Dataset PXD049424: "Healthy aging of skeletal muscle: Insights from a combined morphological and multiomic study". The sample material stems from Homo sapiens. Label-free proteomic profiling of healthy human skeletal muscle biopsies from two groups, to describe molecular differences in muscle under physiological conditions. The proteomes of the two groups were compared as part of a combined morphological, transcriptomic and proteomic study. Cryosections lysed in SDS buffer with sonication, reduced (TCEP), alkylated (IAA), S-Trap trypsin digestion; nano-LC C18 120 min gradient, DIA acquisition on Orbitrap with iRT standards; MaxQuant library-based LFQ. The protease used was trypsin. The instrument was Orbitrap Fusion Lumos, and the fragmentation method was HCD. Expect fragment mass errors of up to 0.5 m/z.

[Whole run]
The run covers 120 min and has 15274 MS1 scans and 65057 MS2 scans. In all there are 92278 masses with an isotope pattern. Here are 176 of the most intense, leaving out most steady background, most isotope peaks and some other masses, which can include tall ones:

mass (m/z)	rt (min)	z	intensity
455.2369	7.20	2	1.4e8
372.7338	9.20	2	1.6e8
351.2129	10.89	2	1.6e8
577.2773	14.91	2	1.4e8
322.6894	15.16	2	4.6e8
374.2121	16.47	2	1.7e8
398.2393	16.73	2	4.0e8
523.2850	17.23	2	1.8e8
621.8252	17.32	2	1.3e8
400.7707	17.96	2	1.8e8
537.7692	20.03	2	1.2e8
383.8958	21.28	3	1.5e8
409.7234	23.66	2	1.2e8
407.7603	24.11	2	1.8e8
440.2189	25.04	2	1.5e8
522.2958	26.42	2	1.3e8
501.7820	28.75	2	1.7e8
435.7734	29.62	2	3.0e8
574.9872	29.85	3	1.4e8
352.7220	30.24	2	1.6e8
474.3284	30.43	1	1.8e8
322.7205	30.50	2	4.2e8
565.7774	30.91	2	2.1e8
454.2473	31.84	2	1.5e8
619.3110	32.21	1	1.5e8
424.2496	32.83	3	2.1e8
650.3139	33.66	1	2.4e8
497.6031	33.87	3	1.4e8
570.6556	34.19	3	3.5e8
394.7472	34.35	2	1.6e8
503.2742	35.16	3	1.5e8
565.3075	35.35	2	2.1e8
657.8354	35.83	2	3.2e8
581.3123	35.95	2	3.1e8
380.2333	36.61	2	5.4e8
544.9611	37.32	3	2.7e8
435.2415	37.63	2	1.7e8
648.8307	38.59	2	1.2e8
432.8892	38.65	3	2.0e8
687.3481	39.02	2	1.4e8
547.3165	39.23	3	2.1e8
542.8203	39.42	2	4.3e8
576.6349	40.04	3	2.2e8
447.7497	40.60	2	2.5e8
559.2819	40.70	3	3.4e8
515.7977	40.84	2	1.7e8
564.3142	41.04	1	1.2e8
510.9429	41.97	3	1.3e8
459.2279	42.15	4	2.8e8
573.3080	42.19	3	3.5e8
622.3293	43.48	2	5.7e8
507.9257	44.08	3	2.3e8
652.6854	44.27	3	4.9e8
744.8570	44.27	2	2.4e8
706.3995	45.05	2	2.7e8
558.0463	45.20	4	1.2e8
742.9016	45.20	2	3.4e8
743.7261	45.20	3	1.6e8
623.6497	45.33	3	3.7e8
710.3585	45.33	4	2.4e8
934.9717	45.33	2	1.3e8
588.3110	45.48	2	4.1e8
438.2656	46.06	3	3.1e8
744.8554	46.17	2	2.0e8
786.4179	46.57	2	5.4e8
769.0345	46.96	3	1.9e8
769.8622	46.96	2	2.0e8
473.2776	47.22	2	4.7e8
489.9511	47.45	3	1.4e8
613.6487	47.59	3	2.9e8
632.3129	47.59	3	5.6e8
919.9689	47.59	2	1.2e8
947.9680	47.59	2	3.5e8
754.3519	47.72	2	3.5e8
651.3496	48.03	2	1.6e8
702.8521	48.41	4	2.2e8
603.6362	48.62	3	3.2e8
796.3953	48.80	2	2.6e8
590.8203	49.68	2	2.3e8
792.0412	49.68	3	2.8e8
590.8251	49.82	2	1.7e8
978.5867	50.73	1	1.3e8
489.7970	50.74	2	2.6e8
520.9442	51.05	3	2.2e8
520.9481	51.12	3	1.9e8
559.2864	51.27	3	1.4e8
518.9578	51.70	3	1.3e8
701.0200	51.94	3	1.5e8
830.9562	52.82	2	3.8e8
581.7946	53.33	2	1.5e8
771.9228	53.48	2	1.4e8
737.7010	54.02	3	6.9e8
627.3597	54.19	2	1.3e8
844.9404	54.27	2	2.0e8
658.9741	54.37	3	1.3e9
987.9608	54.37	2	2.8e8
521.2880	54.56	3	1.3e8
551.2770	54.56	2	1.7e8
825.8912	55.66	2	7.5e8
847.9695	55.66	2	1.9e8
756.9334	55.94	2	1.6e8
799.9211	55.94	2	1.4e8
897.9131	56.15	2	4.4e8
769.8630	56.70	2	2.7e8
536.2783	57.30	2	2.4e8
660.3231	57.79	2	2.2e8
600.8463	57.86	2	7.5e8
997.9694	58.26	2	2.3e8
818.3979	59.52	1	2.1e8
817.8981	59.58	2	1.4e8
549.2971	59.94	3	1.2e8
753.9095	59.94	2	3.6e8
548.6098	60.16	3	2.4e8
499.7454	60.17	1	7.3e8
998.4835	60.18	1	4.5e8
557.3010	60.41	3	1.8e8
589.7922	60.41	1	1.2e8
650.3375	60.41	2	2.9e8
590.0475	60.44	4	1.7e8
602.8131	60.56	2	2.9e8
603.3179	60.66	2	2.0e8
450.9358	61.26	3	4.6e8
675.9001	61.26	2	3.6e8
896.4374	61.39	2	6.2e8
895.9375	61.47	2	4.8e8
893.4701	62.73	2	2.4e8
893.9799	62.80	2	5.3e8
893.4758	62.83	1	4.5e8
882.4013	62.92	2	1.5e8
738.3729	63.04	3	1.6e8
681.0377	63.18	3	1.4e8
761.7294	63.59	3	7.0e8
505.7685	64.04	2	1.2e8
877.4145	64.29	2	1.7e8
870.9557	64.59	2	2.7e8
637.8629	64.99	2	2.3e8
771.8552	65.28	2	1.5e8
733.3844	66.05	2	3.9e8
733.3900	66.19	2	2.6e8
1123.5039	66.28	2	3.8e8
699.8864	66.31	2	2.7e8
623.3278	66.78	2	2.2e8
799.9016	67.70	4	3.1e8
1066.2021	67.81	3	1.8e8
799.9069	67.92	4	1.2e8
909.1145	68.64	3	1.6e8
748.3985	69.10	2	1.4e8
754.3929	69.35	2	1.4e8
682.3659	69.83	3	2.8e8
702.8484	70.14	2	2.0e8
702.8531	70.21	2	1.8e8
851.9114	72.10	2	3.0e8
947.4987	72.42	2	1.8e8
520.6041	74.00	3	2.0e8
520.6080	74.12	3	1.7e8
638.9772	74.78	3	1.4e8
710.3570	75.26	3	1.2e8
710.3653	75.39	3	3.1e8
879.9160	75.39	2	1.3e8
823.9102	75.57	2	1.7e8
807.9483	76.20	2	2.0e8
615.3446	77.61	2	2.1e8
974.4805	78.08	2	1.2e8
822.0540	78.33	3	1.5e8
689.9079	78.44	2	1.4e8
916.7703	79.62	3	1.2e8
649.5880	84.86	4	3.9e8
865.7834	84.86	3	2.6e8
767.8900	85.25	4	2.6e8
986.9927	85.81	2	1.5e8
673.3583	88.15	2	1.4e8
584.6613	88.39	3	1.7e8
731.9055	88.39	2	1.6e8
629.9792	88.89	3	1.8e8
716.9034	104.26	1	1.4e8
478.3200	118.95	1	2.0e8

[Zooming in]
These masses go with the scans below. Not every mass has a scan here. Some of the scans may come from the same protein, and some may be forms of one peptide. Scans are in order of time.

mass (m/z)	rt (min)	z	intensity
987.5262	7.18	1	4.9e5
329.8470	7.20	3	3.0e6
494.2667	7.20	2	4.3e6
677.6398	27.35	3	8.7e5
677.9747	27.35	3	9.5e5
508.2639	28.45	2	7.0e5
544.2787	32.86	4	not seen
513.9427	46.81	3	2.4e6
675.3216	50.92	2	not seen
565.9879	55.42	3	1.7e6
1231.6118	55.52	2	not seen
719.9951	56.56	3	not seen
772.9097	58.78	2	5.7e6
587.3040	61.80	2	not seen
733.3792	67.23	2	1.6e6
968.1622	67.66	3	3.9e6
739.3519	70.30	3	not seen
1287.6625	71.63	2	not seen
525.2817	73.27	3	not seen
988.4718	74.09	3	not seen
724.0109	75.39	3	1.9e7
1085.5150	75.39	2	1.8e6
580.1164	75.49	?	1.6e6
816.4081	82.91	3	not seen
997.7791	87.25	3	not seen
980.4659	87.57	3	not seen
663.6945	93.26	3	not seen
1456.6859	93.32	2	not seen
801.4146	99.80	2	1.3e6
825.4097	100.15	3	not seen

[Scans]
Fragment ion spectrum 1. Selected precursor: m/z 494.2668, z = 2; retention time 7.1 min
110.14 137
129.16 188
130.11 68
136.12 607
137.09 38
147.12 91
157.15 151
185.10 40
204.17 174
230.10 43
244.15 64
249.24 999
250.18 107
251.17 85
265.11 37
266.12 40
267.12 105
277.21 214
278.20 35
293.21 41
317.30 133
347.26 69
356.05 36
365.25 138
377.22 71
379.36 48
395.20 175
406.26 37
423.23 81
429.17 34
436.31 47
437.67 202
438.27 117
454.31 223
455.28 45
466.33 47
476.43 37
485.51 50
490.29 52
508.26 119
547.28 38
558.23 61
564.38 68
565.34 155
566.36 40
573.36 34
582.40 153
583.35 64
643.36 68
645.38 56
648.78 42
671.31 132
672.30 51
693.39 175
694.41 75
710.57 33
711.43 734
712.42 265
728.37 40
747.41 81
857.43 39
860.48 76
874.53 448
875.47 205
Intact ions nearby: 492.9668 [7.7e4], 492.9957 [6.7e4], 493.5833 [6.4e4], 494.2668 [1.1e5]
Matches: {"LYEQHLGK": "confident, 99%"}
Protein: Myosin-1 (MYH1, P12882) (or a close relative)
Peak assignments:
110.14,imm H
129.16,y1-H2O+
136.12,imm Y
147.12,y1+
204.17,y2+
249.24,a2+
277.21,b2+
317.30,y3+
406.26,b3+
436.31,y4-H2O+
454.31,y4+
455.28,y4+ 13C
564.38,y5-H2O+
565.34,y5-NH3+
566.36,y5-NH3+ 13C
582.40,y5+
583.35,y5+ 13C
643.36,a5+
671.31,b5+
672.30,b5+ 13C
693.39,y6-H2O+
711.43,y6+
712.42,y6+ 13C
857.43,y7-NH3+
874.53,y7+
875.47,y7+ 13C

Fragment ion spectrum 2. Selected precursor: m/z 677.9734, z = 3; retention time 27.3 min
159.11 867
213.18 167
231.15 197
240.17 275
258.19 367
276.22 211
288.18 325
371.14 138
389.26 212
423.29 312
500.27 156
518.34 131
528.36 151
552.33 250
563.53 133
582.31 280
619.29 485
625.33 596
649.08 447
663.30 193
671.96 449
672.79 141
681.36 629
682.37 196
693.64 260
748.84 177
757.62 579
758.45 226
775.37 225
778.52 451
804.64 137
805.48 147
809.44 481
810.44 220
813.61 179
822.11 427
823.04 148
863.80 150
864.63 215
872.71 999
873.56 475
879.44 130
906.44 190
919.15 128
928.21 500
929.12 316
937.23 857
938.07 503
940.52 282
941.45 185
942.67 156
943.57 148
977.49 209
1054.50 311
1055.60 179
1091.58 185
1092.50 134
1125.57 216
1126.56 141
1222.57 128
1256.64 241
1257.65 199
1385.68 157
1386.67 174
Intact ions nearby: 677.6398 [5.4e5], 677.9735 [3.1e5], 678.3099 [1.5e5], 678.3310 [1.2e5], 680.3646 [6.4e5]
Matches: {"SAETEKEMANMKEEFEK selected as M+1": "probable, 85%", "SAETEKEMAN[+0.9840]MKEEFEK": "unlikely, 5%"}
Deamidation and a 13C precursor both add about 1 Da.
Protein: Myosin-1 (MYH1, P12882) (or a close relative)
Peak assignments (first sequence):
159.11,b2+
258.19,y2-H2O+
276.22,y2+
288.18,b3+
371.14,b4-H2O+
389.26,b4+
423.29,y3+
500.27,b5-H2O+
518.34,b5+
552.33,y4+
563.53,y9++
582.31,y14+++
625.33,y15+++
649.08,y16+++
663.30,y5-H2O+
671.96,precursor-H2O+++
681.36,y5+
682.37,y5+ 13C
693.64,y11++
757.62,y12++
775.37,b7+
809.44,y6+
810.44,y6+ 13C
822.11,y13++
872.71,y14++
906.44,b8+
937.23,y15++
940.52,y7+
941.45,y7+ 13C
977.49,b9+
1054.50,y8+
1055.60,y8+ 13C
1091.58,b10+
1092.50,b10+ 13C
1125.57,y9+
1126.56,y9+ 13C
1222.57,b11+
1256.64,y10+
1257.65,y10+ 13C
1385.68,y11+

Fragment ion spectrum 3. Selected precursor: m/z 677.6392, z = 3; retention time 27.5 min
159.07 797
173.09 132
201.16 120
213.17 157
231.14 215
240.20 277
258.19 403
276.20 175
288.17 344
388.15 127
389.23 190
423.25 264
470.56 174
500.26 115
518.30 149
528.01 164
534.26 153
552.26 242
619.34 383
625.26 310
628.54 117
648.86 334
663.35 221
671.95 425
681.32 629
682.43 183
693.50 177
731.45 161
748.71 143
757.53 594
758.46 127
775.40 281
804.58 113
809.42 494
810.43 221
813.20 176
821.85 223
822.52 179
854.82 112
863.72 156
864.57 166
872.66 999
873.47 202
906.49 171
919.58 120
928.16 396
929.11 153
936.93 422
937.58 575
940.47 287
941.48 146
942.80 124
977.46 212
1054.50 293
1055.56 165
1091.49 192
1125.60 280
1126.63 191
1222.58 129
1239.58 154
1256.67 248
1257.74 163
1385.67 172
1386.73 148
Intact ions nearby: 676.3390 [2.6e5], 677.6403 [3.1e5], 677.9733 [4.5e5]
Matches: {"SAETEKEMANMKEEFEK": "confident, 99%"}
Protein: Myosin-1 (MYH1, P12882) (or a close relative)
Peak assignments:
159.07,b2+
258.19,y2-H2O+
276.20,y2+
288.17,b3+
388.15,b7++
389.23,b4+
423.25,y3+
500.26,b5-H2O+
518.30,b5+
528.01,y8++
534.26,y4-H2O+
552.26,y4+
625.26,y15+++
648.86,y16+++
663.35,y5-H2O+
671.95,precursor-H2O+++
681.32,y5+
682.43,y5+ 13C
693.50,y11++
731.45,b13-H2O++
757.53,y12++
775.40,b7+
809.42,y6+
810.43,y6+ 13C
821.85,y13++
872.66,y14++
906.49,b8+
928.16,y15-H2O++
936.93,y15++
940.47,y7+
941.48,y7+ 13C
942.80,b16++
977.46,b9+
1054.50,y8+
1055.56,y8+ 13C
1091.49,b10+
1125.60,y9+
1126.63,y9+ 13C
1222.58,b11+
1239.58,y10-NH3+
1256.67,y10+
1257.74,y10+ 13C
1385.67,y11+
1386.73,y11+ 13C

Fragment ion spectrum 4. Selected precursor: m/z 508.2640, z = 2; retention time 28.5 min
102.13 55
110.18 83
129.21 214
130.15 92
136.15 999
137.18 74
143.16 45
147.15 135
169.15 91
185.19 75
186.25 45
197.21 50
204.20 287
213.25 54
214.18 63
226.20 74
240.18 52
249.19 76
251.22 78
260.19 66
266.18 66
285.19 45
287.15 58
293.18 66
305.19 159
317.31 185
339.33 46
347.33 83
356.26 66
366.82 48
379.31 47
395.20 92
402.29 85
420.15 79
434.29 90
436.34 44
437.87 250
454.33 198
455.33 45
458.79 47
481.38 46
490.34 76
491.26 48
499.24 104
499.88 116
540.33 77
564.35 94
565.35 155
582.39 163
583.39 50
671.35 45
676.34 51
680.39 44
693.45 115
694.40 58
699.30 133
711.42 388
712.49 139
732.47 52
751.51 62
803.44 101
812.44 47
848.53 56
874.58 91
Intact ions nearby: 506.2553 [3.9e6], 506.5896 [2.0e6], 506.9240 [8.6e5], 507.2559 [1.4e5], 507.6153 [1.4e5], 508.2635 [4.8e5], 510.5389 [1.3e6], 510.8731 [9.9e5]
Against scan 1, the neutral mass is about 27.99 Da heavier. The peaks in common include scan 1's y1+, y2+, y3+, y4+, y5+, y6+ and y7+. Moved by the same mass: scan 1's b2+ to 305.19, b3+ to 434.29, b5+ to 699.30.
Matches: {"[+27.9949]-LYEQHLGK": "likely, 80%"}
Protein: Myosin-1 (MYH1, P12882) (or a close relative), if the peptide is right
Peak assignments:
110.18,imm H
129.21,y1-H2O+
136.15,imm Y
147.15,y1+
204.20,y2+
287.15,b2-H2O+
305.19,b2+
317.31,y3+
347.33,y6-H2O++
356.26,y6++
434.29,b3+
436.34,y4-H2O+
437.87,y7++
454.33,y4+
455.33,y4+ 13C
499.24,precursor-H2O++
564.35,y5-H2O+
565.35,y5-NH3+
582.39,y5+
583.39,y5+ 13C
671.35,a5+
693.45,y6-H2O+
699.30,b5+
711.42,y6+
712.49,y6+ 13C
812.44,b6+
874.58,y7+

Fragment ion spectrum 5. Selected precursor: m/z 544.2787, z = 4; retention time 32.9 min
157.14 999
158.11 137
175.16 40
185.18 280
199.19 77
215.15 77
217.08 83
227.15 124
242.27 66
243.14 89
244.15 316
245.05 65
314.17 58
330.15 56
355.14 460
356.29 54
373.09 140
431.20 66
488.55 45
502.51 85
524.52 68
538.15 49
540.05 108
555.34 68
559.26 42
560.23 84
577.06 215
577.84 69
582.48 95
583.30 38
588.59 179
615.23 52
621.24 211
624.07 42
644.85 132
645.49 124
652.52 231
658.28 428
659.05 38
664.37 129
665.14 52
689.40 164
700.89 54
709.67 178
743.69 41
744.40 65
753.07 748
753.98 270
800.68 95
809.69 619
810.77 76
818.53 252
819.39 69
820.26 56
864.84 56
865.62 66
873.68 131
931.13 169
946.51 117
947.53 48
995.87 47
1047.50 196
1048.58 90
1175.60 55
Matches: {"ALEDQLSEIKTKEEEQQR": "confident, 99%"}
Protein: Myosin-1 (MYH1, P12882)
Peak assignments:
157.14,a2+ or y1-H2O+
175.16,y1+
185.18,b2+
314.17,b3+
431.20,y3+
502.51,y12+++
524.52,y8++
555.34,b10-H2O++
560.23,y4+
588.59,y9++
621.24,y15+++
644.85,y10++
664.37,y16+++
689.40,y5+
709.67,y11++
743.69,b13++
753.07,y12++
800.68,y13-H2O++
809.69,y13++
818.53,y6+
819.39,y6+ 13C
873.68,y14++
931.13,y15++
946.51,y7+
947.53,y7+ 13C
1047.50,y8+
1048.58,y8+ 13C
1175.60,y9+

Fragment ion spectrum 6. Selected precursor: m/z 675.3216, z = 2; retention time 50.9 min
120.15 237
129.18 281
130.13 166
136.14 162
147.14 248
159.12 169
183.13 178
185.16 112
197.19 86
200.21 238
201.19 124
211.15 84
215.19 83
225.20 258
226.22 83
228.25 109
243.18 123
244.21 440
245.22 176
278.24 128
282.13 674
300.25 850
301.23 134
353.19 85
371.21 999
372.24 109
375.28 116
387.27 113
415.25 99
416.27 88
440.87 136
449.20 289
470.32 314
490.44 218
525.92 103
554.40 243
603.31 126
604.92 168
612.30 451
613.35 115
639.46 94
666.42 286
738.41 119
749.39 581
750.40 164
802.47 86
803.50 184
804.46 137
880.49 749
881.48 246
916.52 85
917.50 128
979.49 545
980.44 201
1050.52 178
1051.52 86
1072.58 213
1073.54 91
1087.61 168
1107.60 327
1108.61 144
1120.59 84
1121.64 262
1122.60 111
Matches: {"[+27.9949]-LTGAVMHYGNMK": "probable, 90%"}
Protein: Myosin-1 (MYH1, P12882) (or a close relative)
Peak assignments:
129.18,y1-H2O+
136.14,imm Y
147.14,y1+
215.19,a2+
225.20,b2-H2O+
243.18,b2+
278.24,y2+
282.13,b3-H2O+
300.25,b3+
353.19,b4-H2O+
371.21,b4+
372.24,b4+ 13C
375.28,y6++ or y3-NH3+
440.87,y7++
449.20,y4+
470.32,b5+
490.44,y8++
525.92,y9++
554.40,y10++
604.92,y11++
612.30,y5+
613.35,y5+ 13C
666.42,precursor-H2O++
738.41,b7+
749.39,y6+
750.40,y6+ 13C
880.49,y7+
881.48,y7+ 13C
979.49,y8+
980.44,y8+ 13C
1050.52,y9+
1051.52,y9+ 13C
1072.58,b10+
1073.54,b10+ 13C
1107.60,y10+
1108.61,y10+ 13C

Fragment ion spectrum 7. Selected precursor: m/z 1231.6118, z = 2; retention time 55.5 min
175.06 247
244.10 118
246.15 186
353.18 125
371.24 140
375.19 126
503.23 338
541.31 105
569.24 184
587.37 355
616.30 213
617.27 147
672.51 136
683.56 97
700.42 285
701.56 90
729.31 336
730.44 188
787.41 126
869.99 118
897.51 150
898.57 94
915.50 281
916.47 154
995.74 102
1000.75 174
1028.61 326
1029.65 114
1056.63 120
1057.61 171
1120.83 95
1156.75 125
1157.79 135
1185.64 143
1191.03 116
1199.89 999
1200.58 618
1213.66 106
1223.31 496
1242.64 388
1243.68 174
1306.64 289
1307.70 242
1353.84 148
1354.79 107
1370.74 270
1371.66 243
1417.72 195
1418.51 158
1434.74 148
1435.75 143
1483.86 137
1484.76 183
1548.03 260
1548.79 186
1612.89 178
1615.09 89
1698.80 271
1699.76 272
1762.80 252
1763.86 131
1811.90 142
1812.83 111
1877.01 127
Matches: {"KLETDISQIQGEM[+15.9949]EDIIQEAR": "confident, 99%"}
Protein: Myosin-1 (MYH1, P12882)
Peak assignments:
175.06,y1+
246.15,y2+
353.18,b3-H2O+
371.24,b3+
375.19,y3+
503.23,y4+
569.24,b5-H2O+
587.37,b5+
616.30,y5+
700.42,b6+
701.56,b6+ 13C
729.31,y6+
730.44,y6+ 13C
787.41,b7+
897.51,b8-H2O+
898.57,b8-H2O+ 13C
915.50,b8+
916.47,b8+ 13C
1028.61,b9+
1029.65,b9+ 13C
1156.75,b10+
1185.64,a11+
1213.66,b11+
1306.64,y11+
1307.70,y11+ 13C
1417.72,y12-NH3+
1434.74,y12+
1435.75,y12+ 13C
1762.80,y15+
1763.86,y15+ 13C

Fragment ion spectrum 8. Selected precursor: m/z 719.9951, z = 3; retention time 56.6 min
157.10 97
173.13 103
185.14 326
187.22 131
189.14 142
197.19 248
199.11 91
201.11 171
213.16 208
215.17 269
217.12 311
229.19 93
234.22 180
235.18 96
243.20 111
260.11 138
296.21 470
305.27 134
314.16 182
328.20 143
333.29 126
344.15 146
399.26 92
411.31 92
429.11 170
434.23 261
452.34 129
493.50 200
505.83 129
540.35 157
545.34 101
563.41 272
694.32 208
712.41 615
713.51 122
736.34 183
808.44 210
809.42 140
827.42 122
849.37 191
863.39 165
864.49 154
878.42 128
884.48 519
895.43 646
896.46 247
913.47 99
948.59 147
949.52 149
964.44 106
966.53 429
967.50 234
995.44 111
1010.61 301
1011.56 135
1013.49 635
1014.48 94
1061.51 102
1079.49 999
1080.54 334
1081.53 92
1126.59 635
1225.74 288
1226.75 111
Matches: {"SEMKMEIDDLASNMETVSK": "confident, 99%"}
Protein: Myosin-1 (MYH1, P12882)
Peak assignments:
189.14,a2+
199.11,b2-H2O+
217.12,b2+
234.22,y2+
333.29,y3+
434.23,y4+
540.35,y10++ or b9++
545.34,y5-H2O+
563.41,y5+
694.32,y6+
736.34,b6+
808.44,y7+
809.42,y7+ 13C
849.37,b7+
878.42,y8-NH3+
895.43,y8+
896.46,y8+ 13C
913.47,b16++
964.44,b8+
966.53,y9+
967.50,y9+ 13C
1079.49,b9+ or y10+

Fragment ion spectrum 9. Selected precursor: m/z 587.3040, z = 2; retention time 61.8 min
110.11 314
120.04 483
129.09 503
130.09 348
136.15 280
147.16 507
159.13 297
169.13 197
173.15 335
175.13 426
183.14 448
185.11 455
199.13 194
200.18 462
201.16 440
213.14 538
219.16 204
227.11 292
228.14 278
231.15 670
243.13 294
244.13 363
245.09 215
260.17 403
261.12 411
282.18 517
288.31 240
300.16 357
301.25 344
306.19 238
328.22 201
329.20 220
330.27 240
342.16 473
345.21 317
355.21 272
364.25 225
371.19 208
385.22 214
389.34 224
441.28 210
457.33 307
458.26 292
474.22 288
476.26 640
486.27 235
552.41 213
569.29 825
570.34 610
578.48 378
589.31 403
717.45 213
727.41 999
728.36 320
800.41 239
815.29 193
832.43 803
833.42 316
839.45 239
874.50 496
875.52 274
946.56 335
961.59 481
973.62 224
Matches: {"[+27.9949]-ALEDQLSEIK": "probable, 90%"}
Protein: Myosin-1 (MYH1, P12882)
Peak assignments:
129.09,y1-H2O+
147.16,y1+
185.11,a2+
213.14,b2+
243.13,y2-NH3+
260.17,y2+
342.16,b3+
371.19,y3-H2O+
389.34,y3+
457.33,b4+
476.26,y4+
578.48,precursor-H2O++
589.31,y5+
717.45,y6+
832.43,y7+
833.42,y7+ 13C
961.59,y8+

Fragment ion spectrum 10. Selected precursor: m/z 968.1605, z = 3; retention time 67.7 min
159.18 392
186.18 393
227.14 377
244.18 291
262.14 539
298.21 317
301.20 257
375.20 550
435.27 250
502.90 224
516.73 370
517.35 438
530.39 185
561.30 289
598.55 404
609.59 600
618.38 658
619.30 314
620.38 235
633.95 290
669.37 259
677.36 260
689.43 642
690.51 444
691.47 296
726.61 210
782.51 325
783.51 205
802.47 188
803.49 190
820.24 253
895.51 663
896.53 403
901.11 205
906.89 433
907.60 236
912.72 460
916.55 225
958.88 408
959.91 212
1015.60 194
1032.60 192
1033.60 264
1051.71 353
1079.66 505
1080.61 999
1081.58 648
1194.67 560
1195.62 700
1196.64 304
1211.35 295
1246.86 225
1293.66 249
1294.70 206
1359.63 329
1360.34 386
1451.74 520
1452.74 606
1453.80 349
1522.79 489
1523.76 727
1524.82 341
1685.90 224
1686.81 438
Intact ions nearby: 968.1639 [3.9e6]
Matches: {"GKPEAHFSLIHYAGTVDYNIAGWLDK": "confident, 99%"}
Protein: Myosin-1 (MYH1, P12882)
Peak assignments:
159.18,imm W
186.18,b2+
244.18,y2-H2O+
262.14,y2+
375.20,y3+
561.30,y4+
609.59,b11++
618.38,y5+
619.30,y5+ 13C
689.43,y6+
726.61,y13++ or b13++
802.47,y7+
912.72,b17++
916.55,y8+
1079.66,y9+
1080.61,b10+
1081.58,b10+ 13C
1194.67,y10+
1293.66,y11+
1294.70,y11+ 13C
1359.63,y24++
1451.74,y13+ or b13+
1522.79,y14+
1685.90,y15+

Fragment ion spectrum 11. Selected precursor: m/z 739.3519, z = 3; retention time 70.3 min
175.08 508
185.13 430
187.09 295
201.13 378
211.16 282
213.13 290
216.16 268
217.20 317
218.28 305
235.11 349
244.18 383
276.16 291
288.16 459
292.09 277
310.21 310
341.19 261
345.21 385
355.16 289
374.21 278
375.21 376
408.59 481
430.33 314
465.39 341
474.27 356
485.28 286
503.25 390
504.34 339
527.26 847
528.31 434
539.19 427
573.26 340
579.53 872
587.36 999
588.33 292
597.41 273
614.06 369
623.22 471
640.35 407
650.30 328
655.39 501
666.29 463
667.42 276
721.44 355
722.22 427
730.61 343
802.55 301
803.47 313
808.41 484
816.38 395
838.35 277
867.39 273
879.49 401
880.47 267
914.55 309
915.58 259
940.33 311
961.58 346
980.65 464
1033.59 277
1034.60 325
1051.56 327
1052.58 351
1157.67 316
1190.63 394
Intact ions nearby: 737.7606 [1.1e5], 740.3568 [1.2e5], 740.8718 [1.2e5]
Matches: {"NDLQLQVQAEADSLADAEER selected as M+1": "unlikely, 35%", "NDLQ[+0.9840]LQVQAEADSLADAEER": "unlikely, 15%", "N[+0.9840]DLQLQVQAEADSLADAEER": "unlikely, 10%", "NDLQLQVQ[+0.9840]AEADSLADAEER": "unlikely, 5%"}
Protein: Myosin-1 (MYH1, P12882), if the peptide is right
Peak assignments (first sequence):
175.08,y1+
213.13,b2-NH3+
539.19,y10++
803.47,y7+
816.38,y15++

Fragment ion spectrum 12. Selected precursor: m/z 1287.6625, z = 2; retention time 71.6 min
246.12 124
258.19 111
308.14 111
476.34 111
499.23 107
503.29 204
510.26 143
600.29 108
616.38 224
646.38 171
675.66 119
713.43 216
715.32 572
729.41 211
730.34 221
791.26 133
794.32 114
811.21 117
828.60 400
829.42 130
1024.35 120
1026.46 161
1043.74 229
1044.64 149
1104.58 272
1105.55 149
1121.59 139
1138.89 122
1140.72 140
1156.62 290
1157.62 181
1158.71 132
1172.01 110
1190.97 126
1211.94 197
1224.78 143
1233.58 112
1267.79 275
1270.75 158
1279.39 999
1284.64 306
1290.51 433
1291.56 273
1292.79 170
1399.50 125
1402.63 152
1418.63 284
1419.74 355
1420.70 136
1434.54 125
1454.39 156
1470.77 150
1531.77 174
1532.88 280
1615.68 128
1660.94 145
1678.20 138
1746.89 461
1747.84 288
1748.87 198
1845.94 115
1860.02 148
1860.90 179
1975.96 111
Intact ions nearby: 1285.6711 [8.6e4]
Against scan 7, the neutral mass is about 112.10 Da heavier. The peaks in common include scan 7's y2+, y4+, y5+ and y6+. Shifted by that mass: that scan's y11+ to 1418.63 (y12+ here).
Matches: {"KKLETDISQIQGEMEDIIQEAR": "confident, 99%"}
Protein: Myosin-1 (MYH1, P12882)
Peak assignments:
246.12,y2+
499.23,b4+
503.29,y4+
600.29,b5+
616.38,y5+
715.32,b6+
729.41,y6+
828.60,b7+
829.42,b7+ 13C
1026.46,b9-NH3+
1043.74,b9+
1044.64,b9+ 13C
1104.58,y9+
1105.55,y9+ 13C
1156.62,b10+
1157.62,b10+ 13C
1233.58,y10+
1267.79,b11-NH3+
1284.64,b11+
1290.51,y11+
1291.56,y11+ 13C
1418.63,y12+
1470.77,b13+
1531.77,y13+
1746.89,y15+
1747.84,y15+ 13C
1845.94,b16+
1860.02,y16+
1860.90,y16+ 13C

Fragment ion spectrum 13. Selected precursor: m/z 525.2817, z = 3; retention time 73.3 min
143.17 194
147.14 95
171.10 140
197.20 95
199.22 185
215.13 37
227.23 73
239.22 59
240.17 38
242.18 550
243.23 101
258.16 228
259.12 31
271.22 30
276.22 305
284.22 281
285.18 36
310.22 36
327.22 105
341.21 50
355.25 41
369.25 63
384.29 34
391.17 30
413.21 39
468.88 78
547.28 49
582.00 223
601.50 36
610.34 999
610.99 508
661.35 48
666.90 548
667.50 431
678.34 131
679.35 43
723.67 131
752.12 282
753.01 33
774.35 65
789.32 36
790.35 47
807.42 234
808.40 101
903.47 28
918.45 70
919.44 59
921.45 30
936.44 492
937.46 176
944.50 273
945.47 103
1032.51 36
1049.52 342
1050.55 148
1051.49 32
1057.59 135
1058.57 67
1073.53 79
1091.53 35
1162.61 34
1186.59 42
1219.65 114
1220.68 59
Matches: {"AGLLGLLEEMRDEK": "confident, 99%"}
Protein: Myosin-1 (MYH1, P12882) (or a close relative)
Peak assignments:
147.14,y1+
242.18,b3+
258.16,y2-H2O+
276.22,y2+
327.22,a4+
355.25,b4+
391.17,y3+
468.88,y7++
547.28,y4+
582.00,y9++
610.34,y10++
661.35,y5-NH3+
666.90,y11++
678.34,y5+
679.35,y5+ 13C
723.67,y12++
752.12,y13++
789.32,y6-H2O+
790.35,y6-NH3+
807.42,y6+
808.40,y6+ 13C
918.45,y7-H2O+
936.44,y7+
937.46,y7+ 13C
1032.51,y8-NH3+
1049.52,y8+
1050.55,y8+ 13C
1162.61,y9+
1219.65,y10+
1220.68,y10+ 13C

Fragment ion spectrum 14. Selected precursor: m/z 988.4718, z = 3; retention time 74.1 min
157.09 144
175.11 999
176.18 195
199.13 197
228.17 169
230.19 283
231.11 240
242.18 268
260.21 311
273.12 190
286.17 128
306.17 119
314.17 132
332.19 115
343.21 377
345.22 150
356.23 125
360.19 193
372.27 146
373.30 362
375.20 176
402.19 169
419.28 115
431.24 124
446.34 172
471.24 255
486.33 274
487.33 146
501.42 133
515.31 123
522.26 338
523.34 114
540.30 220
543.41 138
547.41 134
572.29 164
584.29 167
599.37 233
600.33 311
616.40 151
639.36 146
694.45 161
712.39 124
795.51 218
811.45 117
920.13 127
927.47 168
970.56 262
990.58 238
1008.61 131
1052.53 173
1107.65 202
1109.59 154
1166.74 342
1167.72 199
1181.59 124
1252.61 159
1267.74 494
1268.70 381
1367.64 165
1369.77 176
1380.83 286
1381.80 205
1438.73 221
Matches: {"NDLQLQVQAEADSLADAEERC[+47.9847]DQLIK": "probable, 85%"}
Protein: Myosin-1 (MYH1, P12882)
Peak assignments:
230.19,b2+
242.18,y2-H2O+
260.21,y2+
343.21,b3+
373.30,y3+
471.24,b4+
501.42,y4+
584.29,b5+
599.37,y5-NH3+
616.40,y5+
694.45,b6-H2O+
712.39,b6+
811.45,b7+
1052.53,y8+
1181.59,y9+
1252.61,y10+
1367.64,y11+
1438.73,y12+

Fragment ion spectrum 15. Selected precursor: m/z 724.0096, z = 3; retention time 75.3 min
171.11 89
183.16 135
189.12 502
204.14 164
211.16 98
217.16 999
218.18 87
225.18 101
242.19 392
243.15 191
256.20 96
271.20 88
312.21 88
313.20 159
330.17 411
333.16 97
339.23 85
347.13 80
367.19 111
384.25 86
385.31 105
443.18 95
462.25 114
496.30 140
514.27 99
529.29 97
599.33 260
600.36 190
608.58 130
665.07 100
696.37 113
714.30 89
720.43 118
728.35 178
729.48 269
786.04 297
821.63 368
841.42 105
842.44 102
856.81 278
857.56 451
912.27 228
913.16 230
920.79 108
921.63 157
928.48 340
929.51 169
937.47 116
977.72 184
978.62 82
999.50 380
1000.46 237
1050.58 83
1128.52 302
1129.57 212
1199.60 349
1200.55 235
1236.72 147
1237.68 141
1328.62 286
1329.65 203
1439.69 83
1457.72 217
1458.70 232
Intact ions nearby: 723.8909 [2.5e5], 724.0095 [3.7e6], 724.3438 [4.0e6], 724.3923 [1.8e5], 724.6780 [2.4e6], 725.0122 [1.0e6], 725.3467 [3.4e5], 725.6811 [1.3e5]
Matches: {"SELQAALEEAEASLEHEEGK": "confident, 99%"}
Protein: Myosin-1 (MYH1, P12882)
Peak assignments:
189.12,a2+
204.14,y2+
217.16,b2+
312.21,b3-H2O+
330.17,b3+
333.16,y3+
462.25,y4+
529.29,b5+
599.33,y5+
665.07,y12++
696.37,b7-NH3+
720.43,y13-H2O++
728.35,y6+
729.48,y13++
786.04,y14++
821.63,y15++
841.42,y7+
856.81,y16++
928.48,y8+
929.51,y8+ 13C
977.72,y18++
999.50,y9+
1000.46,y9+ 13C
1128.52,y10+
1129.57,y10+ 13C
1199.60,y11+
1200.55,y11+ 13C
1328.62,y12+
1439.69,y13-H2O+
1457.72,y13+
1458.70,y13+ 13C

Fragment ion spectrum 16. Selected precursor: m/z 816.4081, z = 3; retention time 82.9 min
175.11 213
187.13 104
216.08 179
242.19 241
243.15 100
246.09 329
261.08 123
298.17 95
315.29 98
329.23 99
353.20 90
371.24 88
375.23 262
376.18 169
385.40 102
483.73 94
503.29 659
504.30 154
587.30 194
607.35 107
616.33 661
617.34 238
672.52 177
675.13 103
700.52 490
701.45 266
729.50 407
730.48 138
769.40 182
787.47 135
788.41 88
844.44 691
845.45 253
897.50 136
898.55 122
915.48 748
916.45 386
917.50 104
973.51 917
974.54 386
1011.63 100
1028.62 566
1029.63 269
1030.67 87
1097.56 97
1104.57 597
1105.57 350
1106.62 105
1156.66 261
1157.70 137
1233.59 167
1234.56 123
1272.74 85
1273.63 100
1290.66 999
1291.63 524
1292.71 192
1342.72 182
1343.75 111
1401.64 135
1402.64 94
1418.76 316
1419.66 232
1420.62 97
Matches: {"KLETDISQIQGEMEDIIQEAR selected as M+1": "probable, 85%"}
Protein: Myosin-1 (MYH1, P12882)
Peak assignments:
175.11,y1+
242.19,b2+
246.09,y2+
353.20,b3-H2O+
371.24,b3+
375.23,y3+
503.29,y4+
504.30,y4+ 13C
587.30,b5+
607.35,b11++
616.33,y5+
700.52,b6+
701.45,b6+ 13C
729.50,y6+
730.48,y6+ 13C
769.40,b7-H2O+
787.47,b7+
788.41,b7+ 13C
844.44,y7+
845.45,y7+ 13C
897.50,b8-H2O+
915.48,b8+
916.45,b8+ 13C
973.51,y8+
974.54,y8+ 13C
1011.63,b9-NH3+
1028.62,b9+
1029.63,b9+ 13C
1104.57,y9+
1105.57,y9+ 13C
1156.66,b10+
1157.70,b10+ 13C
1233.59,y10+
1234.56,y10+ 13C
1273.63,y11-NH3+
1290.66,y11+
1291.63,y11+ 13C
1342.72,b12+
1343.75,b12+ 13C
1401.64,y12-NH3+
1402.64,y12-NH3+ 13C
1418.76,y12+
1419.66,y12+ 13C

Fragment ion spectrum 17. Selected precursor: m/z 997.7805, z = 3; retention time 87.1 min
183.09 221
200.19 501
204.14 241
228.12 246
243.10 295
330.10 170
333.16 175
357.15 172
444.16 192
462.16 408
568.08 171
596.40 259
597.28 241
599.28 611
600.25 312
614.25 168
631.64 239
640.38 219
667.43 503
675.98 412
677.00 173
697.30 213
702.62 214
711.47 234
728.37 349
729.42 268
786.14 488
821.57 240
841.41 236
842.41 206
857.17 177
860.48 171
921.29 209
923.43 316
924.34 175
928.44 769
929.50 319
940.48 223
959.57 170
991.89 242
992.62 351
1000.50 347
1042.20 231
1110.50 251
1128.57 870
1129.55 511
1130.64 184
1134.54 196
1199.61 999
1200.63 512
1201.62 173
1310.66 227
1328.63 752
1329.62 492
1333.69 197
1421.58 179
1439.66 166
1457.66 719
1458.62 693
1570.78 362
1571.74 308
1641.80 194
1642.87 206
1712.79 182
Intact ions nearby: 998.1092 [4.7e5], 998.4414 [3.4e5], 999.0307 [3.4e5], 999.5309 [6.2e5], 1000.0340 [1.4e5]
Against scan 15, this peptide measures about 821.31 Da heavier. Shared peaks include that scan's y8+, y10+, y11+, y12+, y13+, y14++, y15++ and y16++.
Matches: {"QVEQEKS[+79.9663]ELQAALEEAEASLEHEEGK": "probable, 85%"}
Protein: Myosin-1 (MYH1, P12882)
Peak assignments:
200.19,a2+
204.14,y2+
228.12,b2+
333.16,y3+
357.15,b3+
444.16,y4-H2O+
462.16,y4+
596.40,b5-H2O+
599.28,y5+
600.25,y5+ 13C
614.25,b5+
640.38,b10++
675.98,b11++
711.47,b12++
728.37,y6+
786.14,y14++
821.57,y15++
841.41,y7+
857.17,y16++
921.29,y17++
923.43,b16-H2O++
928.44,y8+
929.50,y8+ 13C
940.48,b8-H3PO4+
991.89,precursor-H2O+++
1042.20,y19++
1110.50,y10-H2O+
1128.57,y10+
1129.55,y10+ 13C
1134.54,b9-NH3+
1199.61,y11+
1200.63,y11+ 13C
1310.66,y12-H2O+
1328.63,y12+
1329.62,y12+ 13C
1333.69,y24-H3PO4++ or b11-NH3+
1421.58,b12+
1439.66,y13-H2O+
1457.66,y13+
1458.62,y13+ 13C
1570.78,y14+
1571.74,y14+ 13C
1641.80,y15+
1642.87,y15+ 13C
1712.79,y16+

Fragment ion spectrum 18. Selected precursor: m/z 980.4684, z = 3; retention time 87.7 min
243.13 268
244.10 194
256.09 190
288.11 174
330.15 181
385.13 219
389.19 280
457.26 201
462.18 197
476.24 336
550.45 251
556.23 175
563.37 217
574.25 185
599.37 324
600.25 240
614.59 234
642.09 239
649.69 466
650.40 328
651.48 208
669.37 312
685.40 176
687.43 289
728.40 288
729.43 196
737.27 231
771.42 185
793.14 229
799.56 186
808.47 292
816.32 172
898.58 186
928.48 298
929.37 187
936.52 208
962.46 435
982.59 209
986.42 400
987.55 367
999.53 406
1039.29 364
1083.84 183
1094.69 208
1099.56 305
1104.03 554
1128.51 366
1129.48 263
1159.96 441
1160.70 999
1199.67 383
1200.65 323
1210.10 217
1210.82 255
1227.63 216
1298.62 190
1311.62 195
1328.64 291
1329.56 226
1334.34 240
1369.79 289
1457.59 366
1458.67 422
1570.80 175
Relative to scan 17, the neutral mass is about 51.94 Da lighter. The peaks in common include scan 17's y5+, y6+, y8+, y10+, y11+, y12+, y13+ and y14+. Moved by the same mass, divided by the ion's charge: scan 17's b12+ to 1369.79, b12++ to 685.40.
Matches: {"[+27.9949]-QVEQEKSELQAALEEAEASLEHEEGK": "probable, 85%"}
Protein: Myosin-1 (MYH1, P12882)
Peak assignments:
256.09,b2+
385.13,b3+
462.18,y4+
550.45,b9++
599.37,y5+
614.59,b10++ or y17+++
685.40,b12++
728.40,y6+
928.48,y8+
929.37,y8+ 13C
982.59,y9-NH3+
986.42,b8+
999.53,y9+
1099.56,b9+
1128.51,y10+
1129.48,y10+ 13C
1199.67,y11+
1200.65,y11+ 13C
1227.63,b10+
1298.62,b11+
1311.62,y12-NH3+
1328.64,y12+
1329.56,y12+ 13C
1369.79,b12+
1457.59,y13+
1570.80,y14+

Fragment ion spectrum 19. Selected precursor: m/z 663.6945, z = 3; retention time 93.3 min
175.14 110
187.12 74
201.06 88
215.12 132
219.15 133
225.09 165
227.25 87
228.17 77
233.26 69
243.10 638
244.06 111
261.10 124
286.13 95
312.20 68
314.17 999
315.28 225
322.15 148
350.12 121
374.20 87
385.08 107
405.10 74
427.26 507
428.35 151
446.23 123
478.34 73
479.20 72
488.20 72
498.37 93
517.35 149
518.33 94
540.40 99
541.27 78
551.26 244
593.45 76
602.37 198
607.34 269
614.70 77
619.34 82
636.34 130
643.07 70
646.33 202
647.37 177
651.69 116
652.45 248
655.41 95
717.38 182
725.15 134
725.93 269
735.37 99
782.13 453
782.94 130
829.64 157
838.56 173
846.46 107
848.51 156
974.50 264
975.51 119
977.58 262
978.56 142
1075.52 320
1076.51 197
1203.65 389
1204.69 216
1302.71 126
Matches: {"[+27.9949]-TLALLFVGATGAEAEAGGGKK": "probable, 85%"}
Protein: Myosin-1 (MYH1, P12882)
Peak assignments:
215.12,a2+
225.09,b2-H2O+
243.10,b2+
286.13,a3+
314.17,b3+
427.26,b4+
428.35,b4+ 13C
446.23,y5+
488.20,y11++
517.35,y6+
540.40,b5+
593.45,y14-H2O++
602.37,y14++
643.07,y15-H2O++
646.33,y7+
651.69,y15++
717.38,y8+
782.13,y17++
829.64,b18++ or y18-H2O++
838.56,y18++
846.46,y9+
974.50,y11+
975.51,y11+ 13C
1075.52,y12+
1076.51,y12+ 13C
1203.65,y14+
1204.69,y14+ 13C
1302.71,y15+

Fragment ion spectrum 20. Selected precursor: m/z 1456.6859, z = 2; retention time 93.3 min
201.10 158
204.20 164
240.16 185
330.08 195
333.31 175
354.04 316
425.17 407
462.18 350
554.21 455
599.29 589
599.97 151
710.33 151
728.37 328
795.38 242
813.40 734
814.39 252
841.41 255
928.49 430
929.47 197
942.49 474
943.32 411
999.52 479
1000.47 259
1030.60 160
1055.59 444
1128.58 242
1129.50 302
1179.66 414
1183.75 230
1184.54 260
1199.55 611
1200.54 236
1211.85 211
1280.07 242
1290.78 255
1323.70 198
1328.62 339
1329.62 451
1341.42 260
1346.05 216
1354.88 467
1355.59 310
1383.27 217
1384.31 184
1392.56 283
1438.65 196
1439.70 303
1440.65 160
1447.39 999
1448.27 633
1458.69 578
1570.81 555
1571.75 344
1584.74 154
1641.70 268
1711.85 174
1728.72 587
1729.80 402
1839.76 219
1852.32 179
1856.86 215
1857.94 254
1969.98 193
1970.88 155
Against scan 18, this peptide measures about 27.03 Da lighter. The peaks in common include that scan's y5+, y6+, y8+, y9+, y10+, y11+, y12+ and y14+.
Matches: {"QVEQ[+0.9840]EKSELQAALEEAEASLEHEEGK": "likely, 80%", "Q[+0.9840]VEQEKSELQAALEEAEASLEHEEGK": "unlikely, 5%"}
The fragments leave the site open.
Protein: Myosin-1 (MYH1, P12882)
Peak assignments (first sequence):
204.20,y2+
333.31,y3+
462.18,y4+
599.29,y5+
710.33,y6-H2O+
728.37,y6+
813.40,b7-NH3+
814.39,b7-NH3+ 13C
841.41,y7+
928.49,y8+
929.47,y8+ 13C
942.49,b8-NH3+
999.52,y9+
1000.47,y9+ 13C
1055.59,b9-NH3+
1128.58,y10+
1199.55,y11+
1290.78,b23++
1328.62,y12+
1392.56,y25++
1438.65,b13-NH3+
1447.39,precursor-H2O++
1570.81,y14+
1571.75,y14+ 13C
1584.74,b14+
1641.70,y15+

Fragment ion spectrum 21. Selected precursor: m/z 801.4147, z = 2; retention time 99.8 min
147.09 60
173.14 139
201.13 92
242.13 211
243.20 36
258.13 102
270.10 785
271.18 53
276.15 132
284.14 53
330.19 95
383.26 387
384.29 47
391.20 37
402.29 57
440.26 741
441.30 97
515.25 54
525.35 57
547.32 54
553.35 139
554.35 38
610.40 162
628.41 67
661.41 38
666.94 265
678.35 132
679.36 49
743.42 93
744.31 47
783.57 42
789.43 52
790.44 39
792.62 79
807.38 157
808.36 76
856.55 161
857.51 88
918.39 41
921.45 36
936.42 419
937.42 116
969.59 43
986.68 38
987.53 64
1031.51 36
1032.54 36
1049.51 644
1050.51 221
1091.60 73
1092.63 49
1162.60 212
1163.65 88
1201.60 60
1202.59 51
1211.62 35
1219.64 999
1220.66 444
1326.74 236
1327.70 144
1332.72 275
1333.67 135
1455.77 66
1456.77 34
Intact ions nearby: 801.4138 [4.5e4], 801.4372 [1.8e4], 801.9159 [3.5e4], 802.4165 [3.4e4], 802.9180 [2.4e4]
Relative to scan 13, the neutral mass is about 27.99 Da heavier. Recurring here: scan 13's y5+, y6+, y7+, y8+, y9+, y10+, y10++ and y11++. Moved by the same mass: scan 13's b3+ to 270.10, b4+ to 383.26.
Matches: {"[+27.9949]-AGLLGLLEEMRDEK": "probable, 90%"}
Protein: Myosin-1 (MYH1, P12882) (or a close relative)
Peak assignments:
147.09,y1+
242.13,a3+
258.13,y2-H2O+
270.10,b3+
276.15,y2+
383.26,b4+
384.29,b4+ 13C
391.20,y3+
440.26,b5+
441.30,b5+ 13C
547.32,y4+
553.35,b6+
554.35,b6+ 13C
610.40,y10++
661.41,y5-NH3+
666.94,y11++
678.35,y5+
679.36,y5+ 13C
789.43,y6-H2O+
792.62,precursor-H2O++
807.38,y6+
808.36,y6+ 13C
918.39,y7-H2O+
936.42,y7+
937.42,y7+ 13C
1031.51,y8-H2O+
1032.54,y8-NH3+
1049.51,y8+
1050.51,y8+ 13C
1162.60,y9+
1163.65,y9+ 13C
1201.60,y10-H2O+
1211.62,b11+
1219.64,y10+
1220.66,y10+ 13C
1326.74,b12+
1327.70,b12+ 13C
1332.72,y11+
1333.67,y11+ 13C
1455.77,b13+
1456.77,b13+ 13C

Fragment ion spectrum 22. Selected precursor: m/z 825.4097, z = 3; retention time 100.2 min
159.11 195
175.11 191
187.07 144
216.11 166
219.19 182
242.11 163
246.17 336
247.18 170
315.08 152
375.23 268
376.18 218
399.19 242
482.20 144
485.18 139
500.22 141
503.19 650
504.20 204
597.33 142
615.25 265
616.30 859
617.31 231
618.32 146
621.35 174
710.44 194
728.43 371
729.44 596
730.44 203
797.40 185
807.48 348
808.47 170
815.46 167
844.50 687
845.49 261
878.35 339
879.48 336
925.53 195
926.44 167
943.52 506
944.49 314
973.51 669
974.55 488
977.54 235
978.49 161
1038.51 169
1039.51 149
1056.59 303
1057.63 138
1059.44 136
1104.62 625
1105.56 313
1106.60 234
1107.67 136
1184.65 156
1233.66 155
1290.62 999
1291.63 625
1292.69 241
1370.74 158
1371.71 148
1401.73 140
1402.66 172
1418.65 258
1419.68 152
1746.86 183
Compared with scan 7, the neutral mass is about 12.00 Da heavier. Recurring here: scan 7's y1+, y2+, y3+, y4+, y5+ and y6+.
Matches: {"[+27.9949]-KLETDISQIQGEMEDIIQEAR": "likely, 75%", "K[+27.9949]LETDISQIQGEMEDIIQEAR": "unlikely, 5%"}
The fragments leave the site open.
Protein: Myosin-1 (MYH1, P12882), if the peptide is right
Peak assignments (first sequence):
175.11,y1+
246.17,y2+
375.23,y3+
399.19,b3+
482.20,b4-H2O+
485.18,y4-H2O+
500.22,b4+
503.19,y4+
504.20,y4+ 13C
597.33,b5-H2O+
615.25,b5+
616.30,y5+
621.35,b11++
728.43,b6+
729.44,y6+
730.44,y6+ 13C
797.40,b7-H2O+
815.46,b7+
844.50,y7+
845.49,y7+ 13C
925.53,b8-H2O+
943.52,b8+
944.49,b8+ 13C
973.51,y8+
974.55,y8+ 13C
977.54,b17-H2O++
1038.51,y18++ or b9-H2O+
1056.59,b9+
1057.63,b9+ 13C
1104.62,y9+
1105.56,y9+ 13C
1184.65,b10+
1233.66,y10+
1290.62,y11+
1291.63,y11+ 13C
1370.74,b12+
1371.71,b12+ 13C
1418.65,y12+
1419.68,y12+ 13C
1746.86,y15+

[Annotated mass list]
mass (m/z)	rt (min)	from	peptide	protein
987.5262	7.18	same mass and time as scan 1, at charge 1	LYEQHLGK	MYH1 (or a close relative)
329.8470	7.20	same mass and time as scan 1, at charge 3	LYEQHLGK	MYH1 (or a close relative)
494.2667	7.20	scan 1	LYEQHLGK	MYH1 (or a close relative)
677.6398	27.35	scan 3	SAETEKEMANMKEEFEK	MYH1 (or a close relative)
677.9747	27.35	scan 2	SAETEKEMANMKEEFEK selected as M+1	MYH1 (or a close relative)
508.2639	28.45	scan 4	[+27.9949]-LYEQHLGK (uncertain)	MYH1 (or a close relative), if the peptide is right
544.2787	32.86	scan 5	ALEDQLSEIKTKEEEQQR	MYH1
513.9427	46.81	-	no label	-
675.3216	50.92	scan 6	[+27.9949]-LTGAVMHYGNMK	MYH1 (or a close relative)
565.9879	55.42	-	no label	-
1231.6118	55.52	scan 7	KLETDISQIQGEM[+15.9949]EDIIQEAR	MYH1
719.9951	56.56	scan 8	SEMKMEIDDLASNMETVSK	MYH1
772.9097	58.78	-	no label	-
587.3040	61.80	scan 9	[+27.9949]-ALEDQLSEIK	MYH1
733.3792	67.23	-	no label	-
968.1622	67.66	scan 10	GKPEAHFSLIHYAGTVDYNIAGWLDK	MYH1
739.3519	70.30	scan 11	NDLQLQVQAEADSLADAEER selected as M+1 (only a guess)	MYH1, if the peptide is right
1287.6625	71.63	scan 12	KKLETDISQIQGEMEDIIQEAR	MYH1
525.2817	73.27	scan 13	AGLLGLLEEMRDEK	MYH1 (or a close relative)
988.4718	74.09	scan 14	NDLQLQVQAEADSLADAEERC[+47.9847]DQLIK	MYH1
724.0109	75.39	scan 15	SELQAALEEAEASLEHEEGK	MYH1
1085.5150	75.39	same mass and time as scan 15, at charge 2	SELQAALEEAEASLEHEEGK	MYH1
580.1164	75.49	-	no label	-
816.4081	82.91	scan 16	KLETDISQIQGEMEDIIQEAR selected as M+1	MYH1
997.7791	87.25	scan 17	QVEQEKS[+79.9663]ELQAALEEAEASLEHEEGK	MYH1
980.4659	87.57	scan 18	[+27.9949]-QVEQEKSELQAALEEAEASLEHEEGK	MYH1
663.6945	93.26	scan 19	[+27.9949]-TLALLFVGATGAEAEAGGGKK	MYH1
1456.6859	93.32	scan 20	QVEQ[+0.9840]EKSELQAALEEAEASLEHEEGK (site uncertain)	MYH1
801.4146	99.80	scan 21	[+27.9949]-AGLLGLLEEMRDEK	MYH1 (or a close relative)
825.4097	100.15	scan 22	[+27.9949]-KLETDISQIQGEMEDIIQEAR (uncertain)	MYH1, if the peptide is right

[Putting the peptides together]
- Scans 1, 2, 3, 5, 6, 7, 8, 9, 10, 12, 13, 14, 15, 16, 17, 18, 19, 20 and 21: 14 peptides of Myosin-1 (MYH1, P12882). These scans cover residues 355-366, 555-562, 574-599, 619-639, 771-784, 846-862, 889-914, 1226-1244, 1255-1272, 1536-1561 and 1732-1753 of its 1939 residues. 4 of the peptides could also come from a close relative. Scans 4, 11 and 22 may belong here too.